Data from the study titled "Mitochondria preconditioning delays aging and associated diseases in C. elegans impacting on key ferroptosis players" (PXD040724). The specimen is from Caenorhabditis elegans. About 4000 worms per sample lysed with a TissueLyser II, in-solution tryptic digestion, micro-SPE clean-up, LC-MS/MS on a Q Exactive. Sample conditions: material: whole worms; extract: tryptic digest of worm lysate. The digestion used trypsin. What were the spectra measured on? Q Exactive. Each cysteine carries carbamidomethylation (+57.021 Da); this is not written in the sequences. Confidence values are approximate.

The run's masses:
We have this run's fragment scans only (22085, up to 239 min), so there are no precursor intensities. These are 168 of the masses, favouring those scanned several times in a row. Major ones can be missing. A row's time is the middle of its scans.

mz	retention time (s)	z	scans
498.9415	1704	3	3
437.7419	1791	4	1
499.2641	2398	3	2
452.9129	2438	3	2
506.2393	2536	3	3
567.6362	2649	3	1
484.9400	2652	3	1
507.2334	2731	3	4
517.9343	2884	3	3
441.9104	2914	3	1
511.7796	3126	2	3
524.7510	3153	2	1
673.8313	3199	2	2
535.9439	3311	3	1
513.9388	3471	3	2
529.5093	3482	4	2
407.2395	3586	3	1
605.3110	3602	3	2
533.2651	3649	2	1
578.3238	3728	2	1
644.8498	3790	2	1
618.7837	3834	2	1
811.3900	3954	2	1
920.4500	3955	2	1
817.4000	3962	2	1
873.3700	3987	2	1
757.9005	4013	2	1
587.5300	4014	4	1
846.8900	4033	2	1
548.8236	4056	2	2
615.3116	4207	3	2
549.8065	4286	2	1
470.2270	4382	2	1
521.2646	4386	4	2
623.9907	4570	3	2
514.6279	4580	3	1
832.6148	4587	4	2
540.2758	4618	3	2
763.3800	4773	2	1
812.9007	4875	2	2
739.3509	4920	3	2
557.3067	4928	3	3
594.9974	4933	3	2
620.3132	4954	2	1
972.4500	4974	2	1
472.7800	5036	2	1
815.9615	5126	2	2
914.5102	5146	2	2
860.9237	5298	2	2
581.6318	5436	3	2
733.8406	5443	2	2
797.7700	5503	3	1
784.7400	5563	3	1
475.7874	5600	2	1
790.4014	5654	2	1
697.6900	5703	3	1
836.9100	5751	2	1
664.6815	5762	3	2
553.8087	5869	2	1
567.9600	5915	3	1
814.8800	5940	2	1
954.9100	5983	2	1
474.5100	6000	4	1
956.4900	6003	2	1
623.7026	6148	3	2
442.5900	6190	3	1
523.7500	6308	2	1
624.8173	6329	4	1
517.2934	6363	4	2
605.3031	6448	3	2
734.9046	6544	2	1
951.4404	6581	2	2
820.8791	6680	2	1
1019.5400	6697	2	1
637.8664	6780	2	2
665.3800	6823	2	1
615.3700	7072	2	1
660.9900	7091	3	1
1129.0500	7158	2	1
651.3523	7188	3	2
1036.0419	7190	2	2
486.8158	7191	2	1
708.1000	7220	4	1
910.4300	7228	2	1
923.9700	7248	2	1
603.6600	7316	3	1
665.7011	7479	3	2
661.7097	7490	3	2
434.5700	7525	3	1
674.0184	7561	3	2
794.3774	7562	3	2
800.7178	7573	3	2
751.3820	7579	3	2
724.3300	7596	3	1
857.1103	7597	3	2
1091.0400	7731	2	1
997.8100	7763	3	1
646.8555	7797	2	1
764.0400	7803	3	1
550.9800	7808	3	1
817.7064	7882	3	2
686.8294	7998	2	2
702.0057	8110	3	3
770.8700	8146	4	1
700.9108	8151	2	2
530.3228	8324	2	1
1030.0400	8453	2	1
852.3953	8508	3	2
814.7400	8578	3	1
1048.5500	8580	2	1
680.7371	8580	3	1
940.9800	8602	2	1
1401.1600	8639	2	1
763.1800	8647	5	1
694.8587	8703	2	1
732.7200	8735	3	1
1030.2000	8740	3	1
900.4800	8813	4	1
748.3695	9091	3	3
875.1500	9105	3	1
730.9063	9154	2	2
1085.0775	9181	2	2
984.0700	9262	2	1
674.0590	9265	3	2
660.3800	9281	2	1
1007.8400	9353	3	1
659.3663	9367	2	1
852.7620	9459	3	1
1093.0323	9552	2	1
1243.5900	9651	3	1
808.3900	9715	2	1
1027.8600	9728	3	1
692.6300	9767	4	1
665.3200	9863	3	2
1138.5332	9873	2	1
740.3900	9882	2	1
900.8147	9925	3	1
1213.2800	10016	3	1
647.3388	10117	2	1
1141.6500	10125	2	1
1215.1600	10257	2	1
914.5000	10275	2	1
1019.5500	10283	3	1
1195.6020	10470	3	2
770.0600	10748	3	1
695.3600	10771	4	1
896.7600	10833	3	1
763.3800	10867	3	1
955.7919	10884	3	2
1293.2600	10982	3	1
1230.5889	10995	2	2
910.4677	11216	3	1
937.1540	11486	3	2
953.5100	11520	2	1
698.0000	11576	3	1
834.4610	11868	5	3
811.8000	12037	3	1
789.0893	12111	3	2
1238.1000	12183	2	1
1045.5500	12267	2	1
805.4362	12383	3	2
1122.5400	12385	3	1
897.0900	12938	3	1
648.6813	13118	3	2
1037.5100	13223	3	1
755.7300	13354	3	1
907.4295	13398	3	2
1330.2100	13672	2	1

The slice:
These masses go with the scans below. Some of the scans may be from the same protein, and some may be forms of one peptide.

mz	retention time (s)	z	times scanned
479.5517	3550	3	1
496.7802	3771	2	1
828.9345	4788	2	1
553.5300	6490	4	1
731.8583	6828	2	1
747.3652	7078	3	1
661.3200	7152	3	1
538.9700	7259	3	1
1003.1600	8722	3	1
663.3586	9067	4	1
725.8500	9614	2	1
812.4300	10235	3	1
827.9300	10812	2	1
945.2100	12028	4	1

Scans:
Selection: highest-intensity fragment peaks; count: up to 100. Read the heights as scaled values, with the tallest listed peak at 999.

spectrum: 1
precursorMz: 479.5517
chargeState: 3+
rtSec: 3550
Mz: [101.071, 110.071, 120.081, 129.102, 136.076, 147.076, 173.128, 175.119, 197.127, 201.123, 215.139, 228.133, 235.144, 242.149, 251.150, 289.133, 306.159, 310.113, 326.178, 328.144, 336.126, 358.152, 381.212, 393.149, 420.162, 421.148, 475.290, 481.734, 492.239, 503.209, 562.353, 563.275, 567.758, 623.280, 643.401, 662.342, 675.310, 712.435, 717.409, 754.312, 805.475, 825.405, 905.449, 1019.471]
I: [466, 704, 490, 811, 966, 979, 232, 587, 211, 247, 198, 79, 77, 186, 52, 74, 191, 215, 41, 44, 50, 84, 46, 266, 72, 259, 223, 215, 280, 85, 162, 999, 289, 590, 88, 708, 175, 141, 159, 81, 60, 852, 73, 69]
Rank 1: SSQDGHYVAWMR (confident)
Source protein: Ubiquitin carboxyl-terminal hydrolase 14 (usp-14, Q17361)
Interpreted peaks: 563.275 [y4] | 147.076 [a2] | 136.076 [imm Y] | 825.405 [y6] | 662.342 [y5] | 110.071 [imm H] | 623.280 [y10-17^2+] | 175.119 [y1] | 101.071 [imm Q] | 567.758 [y9^2+] | 492.239 [y3] | 310.113 [int(DGH)] | 481.734 [y7^2+] | 306.159 [y2] | 675.310 [y11^2+] | 358.152 [int(GHY)] | 289.133 [y2-17] | 1019.471 [y8]

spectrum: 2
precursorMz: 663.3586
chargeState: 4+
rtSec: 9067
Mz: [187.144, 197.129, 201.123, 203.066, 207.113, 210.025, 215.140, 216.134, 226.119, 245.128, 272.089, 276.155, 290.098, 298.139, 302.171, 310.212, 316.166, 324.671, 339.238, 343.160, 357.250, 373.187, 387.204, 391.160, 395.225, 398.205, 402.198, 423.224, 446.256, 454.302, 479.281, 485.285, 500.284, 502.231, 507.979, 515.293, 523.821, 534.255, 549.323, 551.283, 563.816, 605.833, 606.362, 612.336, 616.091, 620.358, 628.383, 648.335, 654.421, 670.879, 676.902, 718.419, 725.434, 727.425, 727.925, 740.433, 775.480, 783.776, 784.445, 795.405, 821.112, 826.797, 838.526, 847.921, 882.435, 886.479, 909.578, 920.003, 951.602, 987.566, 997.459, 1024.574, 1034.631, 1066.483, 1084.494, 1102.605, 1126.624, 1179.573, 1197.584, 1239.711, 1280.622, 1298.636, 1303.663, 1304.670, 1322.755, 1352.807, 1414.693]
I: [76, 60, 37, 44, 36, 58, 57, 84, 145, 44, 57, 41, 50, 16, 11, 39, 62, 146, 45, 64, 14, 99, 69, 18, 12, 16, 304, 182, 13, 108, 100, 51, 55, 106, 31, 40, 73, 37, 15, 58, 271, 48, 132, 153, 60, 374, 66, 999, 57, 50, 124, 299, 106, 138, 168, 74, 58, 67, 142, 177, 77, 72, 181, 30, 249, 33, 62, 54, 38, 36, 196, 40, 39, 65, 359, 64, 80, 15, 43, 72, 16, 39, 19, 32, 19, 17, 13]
Rank 1: SKGEPIKPFAAILTLSDSFPQFEK (confident)
Source protein: Ubiquitin carboxyl-terminal hydrolase 14 (usp-14, Q17361)
Interpreted peaks: 648.335 [y5] | 620.358 [b12^2+] | 1084.494 [y9] | 402.198 [b4] | 718.419 [b14-18^2+] | 563.816 [b11^2+] | 882.435 [y7] | 997.459 [y8] | 423.224 [y3] | 795.405 [y6] | 727.925 [b14^2+ M+1] | 612.336 [b6] | 324.671 [y5^2+] | 226.119 [int(PQ)] | 727.425 [b14^2+] | 676.902 [b13^2+] | 502.231 [int(PQFE)] | 373.187 [int(FPQ)] | 216.134 [b2] | 1126.624 [b11] | 187.144 [int(LT-28)] | 740.433 [b7] | 1239.711 [b12] | 387.204 [int(PFAA)] | 1066.483 [y9-18] | 316.166 [int(PFA)] | 197.129 [int(LT-18)] | 551.283 [y4] | 215.140 [int(LT)] | 272.089 [int(SDS-18)] | 500.284 [int(PFAAI)] | 920.003 [b18-17^2+] | 485.285 [b14^3+] | 290.098 [int(SDS)] | 339.238 [int(PIK)] | 203.066 [int(SD)] | 245.128 [int(PF)] | 1197.584 [y10] | 276.155 [y2] | 1298.636 [y11] | 534.255 [y4-17] | 201.123 [int(LS)] | 1280.622 [y11-18] | 398.205 [y6^2+] | 1179.573 [y10-18] | 302.171 [int(TLS)]

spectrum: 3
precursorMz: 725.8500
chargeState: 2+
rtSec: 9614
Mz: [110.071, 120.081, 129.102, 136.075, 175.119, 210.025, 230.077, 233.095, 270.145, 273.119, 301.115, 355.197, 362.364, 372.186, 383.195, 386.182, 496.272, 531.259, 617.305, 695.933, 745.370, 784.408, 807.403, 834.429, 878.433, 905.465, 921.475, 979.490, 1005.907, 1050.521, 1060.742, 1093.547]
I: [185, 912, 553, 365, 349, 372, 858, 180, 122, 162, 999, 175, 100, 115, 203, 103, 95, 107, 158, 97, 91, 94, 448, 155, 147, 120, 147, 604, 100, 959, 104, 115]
Rank 1: DGGAVATAWAMMLR isolated at M+1 (confident)
Source protein: sphinganine-1-phosphate aldolase (spl-3, Q966E7)
Interpreted peaks: 301.115 [b4] | 1050.521 [y9] | 230.077 [b3] | 979.490 [y8] | 807.403 [y6] | 175.119 [y1] | 273.119 [a4] | 878.433 [y7]

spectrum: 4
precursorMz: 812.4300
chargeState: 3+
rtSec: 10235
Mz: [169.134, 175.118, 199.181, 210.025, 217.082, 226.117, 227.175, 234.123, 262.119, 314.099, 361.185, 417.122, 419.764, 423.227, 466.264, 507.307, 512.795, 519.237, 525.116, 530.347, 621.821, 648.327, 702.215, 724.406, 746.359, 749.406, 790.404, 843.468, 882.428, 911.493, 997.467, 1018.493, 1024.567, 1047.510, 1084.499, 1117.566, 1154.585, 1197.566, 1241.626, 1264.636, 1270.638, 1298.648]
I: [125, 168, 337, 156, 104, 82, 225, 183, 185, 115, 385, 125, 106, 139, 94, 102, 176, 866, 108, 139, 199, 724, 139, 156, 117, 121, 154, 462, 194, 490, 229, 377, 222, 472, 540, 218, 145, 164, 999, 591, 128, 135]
Against scan 2, the neutral mass is about 215.14 Da lighter. Shared peaks include that scan's y3, y5, y7, y8, y9, y10 and y11. Moved by the same mass, divided by the ion's charge: scan 2's b11 to 911.493 (b9 here), b12 to 1024.567 (b10 here), b12^2+ to 512.795 (b10^2+ here).
Rank 1: GEPIKPFAAILTLSDSFPQFEK (probable)
Source protein: Ubiquitin carboxyl-terminal hydrolase 14 (usp-14, Q17361)
Interpreted peaks: 648.327 [y5] | 1084.499 [y9] | 911.493 [b9] | 997.467 [y8] | 1024.567 [b10] | 882.428 [y7] | 512.795 [b10^2+] | 1197.566 [y10] | 423.227 [y3] | 1298.648 [y11]

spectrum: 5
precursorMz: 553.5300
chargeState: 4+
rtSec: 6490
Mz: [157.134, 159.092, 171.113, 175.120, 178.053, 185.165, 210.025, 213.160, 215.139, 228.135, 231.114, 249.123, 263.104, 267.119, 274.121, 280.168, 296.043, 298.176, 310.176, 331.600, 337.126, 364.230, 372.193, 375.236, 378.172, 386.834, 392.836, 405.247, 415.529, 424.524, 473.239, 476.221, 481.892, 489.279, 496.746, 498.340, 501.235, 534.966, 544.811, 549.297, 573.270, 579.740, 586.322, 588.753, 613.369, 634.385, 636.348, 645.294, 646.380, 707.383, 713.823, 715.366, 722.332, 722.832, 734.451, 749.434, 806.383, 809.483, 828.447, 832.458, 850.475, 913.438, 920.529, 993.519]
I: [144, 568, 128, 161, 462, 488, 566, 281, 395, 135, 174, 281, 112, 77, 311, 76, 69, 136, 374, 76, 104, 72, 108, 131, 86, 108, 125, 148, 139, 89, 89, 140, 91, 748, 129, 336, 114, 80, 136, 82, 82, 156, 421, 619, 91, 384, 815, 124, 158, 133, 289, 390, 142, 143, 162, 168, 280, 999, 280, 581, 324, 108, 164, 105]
Rank 1: EHNDRLCHNLATLFNSLR isolated at M+1 (probable)
Source protein: Ubiquitin carboxyl-terminal hydrolase 14 (usp-14, Q17361)
Interpreted peaks: 636.348 [y5] | 489.279 [y4] | 588.753 [b9^2+] | 850.475 [y7] | 749.434 [y6] | 175.120 [y1] | 722.832 [b12-18^2+ M+1] | 722.332 [b12-18^2+] | 375.236 [y3] | 392.836 [b9^3+] | 645.294 [b10^2+]

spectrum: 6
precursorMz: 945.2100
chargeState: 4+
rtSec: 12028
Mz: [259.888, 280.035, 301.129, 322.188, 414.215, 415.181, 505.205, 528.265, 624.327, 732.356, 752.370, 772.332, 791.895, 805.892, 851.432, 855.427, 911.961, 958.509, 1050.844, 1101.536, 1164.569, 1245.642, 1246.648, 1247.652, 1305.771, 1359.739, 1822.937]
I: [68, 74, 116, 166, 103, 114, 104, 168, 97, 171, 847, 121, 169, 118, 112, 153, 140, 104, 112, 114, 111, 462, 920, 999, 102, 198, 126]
Rank 1: YHIPLHVDCTLGGFVLPFMEYADYSVPAFDFR isolated at M+1 (probable)
Source protein: sphinganine-1-phosphate aldolase (spl-3, Q966E7)
Interpreted peaks: 752.370 [y6] | 732.356 [b13^2+] | 322.188 [y2] | 855.427 [b15^2+] | 911.961 [b16^2+] | 1822.937 [b16] | 805.892 [b14^2+] | 301.129 [b2] | 1101.536 [y9] | 851.432 [y7] | 414.215 [b3]

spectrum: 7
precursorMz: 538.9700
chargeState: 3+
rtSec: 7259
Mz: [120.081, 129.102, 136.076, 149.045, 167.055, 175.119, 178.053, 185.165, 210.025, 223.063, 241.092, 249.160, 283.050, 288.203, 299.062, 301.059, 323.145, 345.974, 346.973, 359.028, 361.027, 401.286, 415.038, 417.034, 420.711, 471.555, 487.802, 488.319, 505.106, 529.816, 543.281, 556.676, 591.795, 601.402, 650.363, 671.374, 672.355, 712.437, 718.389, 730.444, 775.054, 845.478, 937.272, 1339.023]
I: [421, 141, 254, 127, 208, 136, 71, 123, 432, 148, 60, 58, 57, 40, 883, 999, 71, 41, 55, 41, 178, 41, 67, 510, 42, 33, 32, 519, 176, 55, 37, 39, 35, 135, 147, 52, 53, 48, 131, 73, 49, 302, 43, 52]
Rank 1: VNDKTLVDELSLIR (probable)
Source protein: sphinganine-1-phosphate aldolase (spl-3, Q966E7)
Interpreted peaks: 488.319 [y4] | 845.478 [y7] | 175.119 [y1] | 601.402 [y5] | 730.444 [y6] | 671.374 [b6] | 712.437 [y6-18] | 401.286 [y3] | 288.203 [y2]

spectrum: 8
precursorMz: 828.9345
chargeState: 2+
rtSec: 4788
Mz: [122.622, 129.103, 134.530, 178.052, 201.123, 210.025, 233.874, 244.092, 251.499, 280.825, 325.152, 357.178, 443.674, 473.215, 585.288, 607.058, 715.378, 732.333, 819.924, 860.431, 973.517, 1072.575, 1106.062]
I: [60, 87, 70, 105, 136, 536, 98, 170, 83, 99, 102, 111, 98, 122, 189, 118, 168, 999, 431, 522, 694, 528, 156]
Rank 1: EVNELVLKPAEEMR (probable)
Source protein: Ubiquitin carboxyl-terminal hydrolase 14 (usp-14, Q17361)
Interpreted peaks: 732.333 [y6] | 973.517 [y8] | 1072.575 [y9] | 860.431 [y7] | 819.924 [precursor-18^2+] | 585.288 [b5] | 244.092 [int(NE)] | 201.123 [a2] | 357.178 [int(NEL)] | 325.152 [b3-18]

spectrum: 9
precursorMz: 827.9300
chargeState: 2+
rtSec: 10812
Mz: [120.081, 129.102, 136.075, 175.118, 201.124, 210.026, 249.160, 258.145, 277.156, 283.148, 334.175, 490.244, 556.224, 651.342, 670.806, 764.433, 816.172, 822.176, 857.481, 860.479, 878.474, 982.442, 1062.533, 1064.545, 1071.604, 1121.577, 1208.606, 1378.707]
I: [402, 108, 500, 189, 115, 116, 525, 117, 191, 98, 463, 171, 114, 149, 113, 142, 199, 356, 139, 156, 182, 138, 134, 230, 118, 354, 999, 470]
Rank 1: IYGLSGWNIESLFR (confident)
Source protein: Ubiquitin carboxyl-terminal hydrolase 14 (usp-14, Q17361)
Interpreted peaks: 1208.606 [y10] | 249.160 [a2] | 136.075 [imm Y] | 1378.707 [y12] | 334.175 [b3] | 120.081 [imm F] | 1121.577 [y9] | 1064.545 [y8] | 277.156 [b2] | 175.118 [y1] | 878.474 [y7] | 860.479 [y7-18] | 651.342 [y5] | 764.433 [y6] | 258.145 [int(GLS)] | 201.124 [int(LS)]

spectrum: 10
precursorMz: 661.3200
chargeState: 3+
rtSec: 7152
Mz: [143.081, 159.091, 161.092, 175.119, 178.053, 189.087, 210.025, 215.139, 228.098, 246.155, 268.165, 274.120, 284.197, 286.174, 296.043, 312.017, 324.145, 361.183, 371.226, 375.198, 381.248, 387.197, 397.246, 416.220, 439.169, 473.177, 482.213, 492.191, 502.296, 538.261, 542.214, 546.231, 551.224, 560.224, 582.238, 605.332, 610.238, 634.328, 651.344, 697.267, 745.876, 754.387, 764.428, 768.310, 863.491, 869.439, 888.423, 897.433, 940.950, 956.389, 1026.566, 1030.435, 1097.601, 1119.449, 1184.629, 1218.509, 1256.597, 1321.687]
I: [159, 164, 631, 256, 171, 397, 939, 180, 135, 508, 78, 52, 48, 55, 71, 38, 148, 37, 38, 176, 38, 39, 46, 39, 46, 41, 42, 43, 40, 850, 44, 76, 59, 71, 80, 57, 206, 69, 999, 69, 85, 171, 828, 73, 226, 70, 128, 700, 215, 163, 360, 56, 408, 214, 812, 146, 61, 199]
Rank 1: TSGGGDWHSAYVLLYEAR (confident)
Source protein: Ubiquitin carboxyl-terminal hydrolase 14 (usp-14, Q17361)
Interpreted peaks: 651.344 [y5] | 538.261 [y4] | 764.428 [y6] | 1184.629 [y10] | 897.433 [y16^2+] | 161.092 [a2] | 246.155 [y2] | 1097.601 [y9] | 189.087 [b2] | 1026.566 [y8] | 175.119 [y1] | 863.491 [y7] | 940.950 [y17^2+] | 1119.449 [b11] | 1321.687 [y11] | 375.198 [y3] | 754.387 [y12^2+] | 159.091 [imm W] | 956.389 [b10] | 324.145 [int(WH)] | 1218.509 [b12] | 228.098 [b3-18] | 888.423 [y16-18^2+] | 745.876 [y12-17^2+] | 560.224 [b11^2+] | 551.224 [b11-18^2+] | 439.169 [int(DWH)] | 482.213 [int(WHSA)]

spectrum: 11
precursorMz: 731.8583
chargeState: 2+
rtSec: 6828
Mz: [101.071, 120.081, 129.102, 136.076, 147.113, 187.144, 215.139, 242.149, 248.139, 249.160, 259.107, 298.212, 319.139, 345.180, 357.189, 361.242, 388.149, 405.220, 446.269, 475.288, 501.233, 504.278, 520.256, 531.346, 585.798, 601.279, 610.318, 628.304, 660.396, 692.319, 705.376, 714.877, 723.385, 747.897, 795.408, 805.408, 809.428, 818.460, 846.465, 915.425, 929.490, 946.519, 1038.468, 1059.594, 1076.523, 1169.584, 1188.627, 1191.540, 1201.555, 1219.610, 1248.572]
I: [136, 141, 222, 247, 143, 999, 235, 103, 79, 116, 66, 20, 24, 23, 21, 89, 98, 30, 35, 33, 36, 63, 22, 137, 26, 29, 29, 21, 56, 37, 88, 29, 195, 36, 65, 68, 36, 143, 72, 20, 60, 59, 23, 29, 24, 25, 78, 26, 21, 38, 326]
Rank 1: TLGDDDWEGITIK (confident)
Source protein: Ubiquitin carboxyl-terminal hydrolase 14 (usp-14, Q17361)
Interpreted peaks: 187.144 [a2] | 1248.572 [y11] | 215.139 [b2] | 129.102 [y1-18] | 147.113 [y1] | 531.346 [y5] | 361.242 [y3] | 846.465 [y7] | 660.396 [y6] | 1191.540 [y10] | 1076.523 [y9]
Probable co-eluting peptide: QFELQLTELQSK (2+), giving 475.288 [y4] | 705.376 [y6] | 818.460 [y7] | 946.519 [y8] | 1059.594 [y9]

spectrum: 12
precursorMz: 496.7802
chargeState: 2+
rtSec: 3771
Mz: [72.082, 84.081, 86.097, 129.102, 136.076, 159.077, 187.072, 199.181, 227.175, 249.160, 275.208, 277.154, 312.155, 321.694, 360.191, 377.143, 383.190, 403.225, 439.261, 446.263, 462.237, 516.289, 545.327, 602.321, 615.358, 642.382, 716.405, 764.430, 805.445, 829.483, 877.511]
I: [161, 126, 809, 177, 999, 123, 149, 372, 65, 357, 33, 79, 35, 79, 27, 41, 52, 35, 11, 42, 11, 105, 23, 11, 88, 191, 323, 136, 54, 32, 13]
Rank 1: YLTVNINR (confident)
Source protein: Ubiquitin carboxyl-terminal hydrolase 14 (usp-14, Q17361)
Interpreted peaks: 136.076 [imm Y] | 86.097 [imm L/I] | 249.160 [a2] | 716.405 [y6] | 72.082 [imm V] | 516.289 [y4] | 615.358 [y5] | 277.154 [b2] | 829.483 [y7] | 360.191 [b3-18]
Probable co-eluting peptide: GEYPVDALK (2+), giving 187.072 [b2] | 446.263 [y4] | 545.327 [y5] | 642.382 [y6] | 805.445 [y7]

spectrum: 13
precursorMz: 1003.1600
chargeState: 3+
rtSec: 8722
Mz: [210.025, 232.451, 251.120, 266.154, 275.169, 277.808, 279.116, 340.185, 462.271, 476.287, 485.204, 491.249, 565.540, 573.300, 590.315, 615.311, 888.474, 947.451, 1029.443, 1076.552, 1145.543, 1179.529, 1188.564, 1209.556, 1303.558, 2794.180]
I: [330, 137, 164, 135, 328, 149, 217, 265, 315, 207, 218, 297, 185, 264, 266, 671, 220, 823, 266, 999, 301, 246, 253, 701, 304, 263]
Rank 1: QFPELPPAPVPTEVAADTAEPMEVSEKQ (possible)
Source protein: Ubiquitin carboxyl-terminal hydrolase 14 (usp-14, Q17361), if the peptide is right
Interpreted peaks: 947.451 [y8] | 615.311 [b5] | 275.169 [y2] | 462.271 [int(PPAPV)] | 491.249 [y4] | 590.315 [y5] | 340.185 [int(PEL)] | 1188.564 [y23-17^2+] | 485.204 [b4-17]

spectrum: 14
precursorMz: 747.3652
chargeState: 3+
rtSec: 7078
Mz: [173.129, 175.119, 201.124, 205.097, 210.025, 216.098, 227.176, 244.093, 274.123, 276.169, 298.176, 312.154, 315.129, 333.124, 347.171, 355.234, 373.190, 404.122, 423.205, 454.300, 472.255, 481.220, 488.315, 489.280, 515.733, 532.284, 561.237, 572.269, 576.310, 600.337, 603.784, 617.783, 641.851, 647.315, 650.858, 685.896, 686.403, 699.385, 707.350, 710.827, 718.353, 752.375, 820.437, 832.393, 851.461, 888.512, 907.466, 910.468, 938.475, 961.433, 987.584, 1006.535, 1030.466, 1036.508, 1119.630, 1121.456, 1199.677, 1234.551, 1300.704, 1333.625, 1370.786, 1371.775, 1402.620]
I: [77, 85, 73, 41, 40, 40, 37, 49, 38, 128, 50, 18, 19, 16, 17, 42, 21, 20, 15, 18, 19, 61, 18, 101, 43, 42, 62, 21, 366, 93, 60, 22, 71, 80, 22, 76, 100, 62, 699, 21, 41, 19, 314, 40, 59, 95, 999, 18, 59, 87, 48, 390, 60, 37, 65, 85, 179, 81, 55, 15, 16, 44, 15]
Rank 1: FKQQDANECLVSIMSNVTR (confident)
Source protein: Ubiquitin carboxyl-terminal hydrolase 14 (usp-14, Q17361)
Interpreted peaks: 907.466 [y8] | 707.350 [y6] | 1006.535 [y9] | 576.310 [y5] | 820.437 [y7] | 276.169 [b2] | 489.280 [y4] | 961.433 [b8] | 175.119 [y1] | 1121.456 [b9] | 1234.551 [b10] | 647.315 [b5] | 173.129 [int(SI-28)] | 201.124 [int(SI)] | 1119.630 [y10] | 561.237 [b9^2+] | 481.220 [b8^2+] | 244.093 [int(QD)] | 532.284 [b4] | 718.353 [b6] | 832.393 [b7] | 216.098 [int(QD-28)] | 274.123 [int(CL)] | 617.783 [b10^2+] | 373.190 [int(CLV)] | 710.827 [b12^2+] | 404.122 [int(NEC)] | 315.129 [int(QDA)] | 472.255 [y4-17] | 333.124 [int(MSN)] | 1333.625 [b11] | 1402.620 [b12-18]

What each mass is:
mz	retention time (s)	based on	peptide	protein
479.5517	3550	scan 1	SSQDGHYVAWMR	usp-14
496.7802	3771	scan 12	YLTVNINR	usp-14
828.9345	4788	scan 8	EVNELVLKPAEEMR	usp-14
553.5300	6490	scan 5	EHNDRLCHNLATLFNSLR isolated at M+1	usp-14
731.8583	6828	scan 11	TLGDDDWEGITIK	usp-14
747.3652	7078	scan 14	FKQQDANECLVSIMSNVTR	usp-14
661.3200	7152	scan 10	TSGGGDWHSAYVLLYEAR	usp-14
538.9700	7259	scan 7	VNDKTLVDELSLIR	spl-3
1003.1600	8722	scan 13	QFPELPPAPVPTEVAADTAEPMEVSEKQ (uncertain)	usp-14, if the peptide is right
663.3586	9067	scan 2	SKGEPIKPFAAILTLSDSFPQFEK	usp-14
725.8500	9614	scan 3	DGGAVATAWAMMLR isolated at M+1	spl-3
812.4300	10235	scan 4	GEPIKPFAAILTLSDSFPQFEK	usp-14
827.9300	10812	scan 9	IYGLSGWNIESLFR	usp-14
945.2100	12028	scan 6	YHIPLHVDCTLGGFVLPFMEYADYSVPAFDFR isolated at M+1	spl-3

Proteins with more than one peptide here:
- Scans 1, 2, 4, 5, 8, 9, 10, 11, 12 and 14: 10 peptides of Ubiquitin carboxyl-terminal hydrolase 14 (usp-14, Q17361). These scans cover residues 49-61, 122-135, 138-155, 163-219, 293-300, 404-415 and 441-458 of its 489 residues. Scan 13 may belong here too.
- Scans 3, 6 and 7: 3 peptides of sphinganine-1-phosphate aldolase (spl-3, Q966E7). These scans cover residues 304-335, 392-405 and 528-541 of its 606 residues.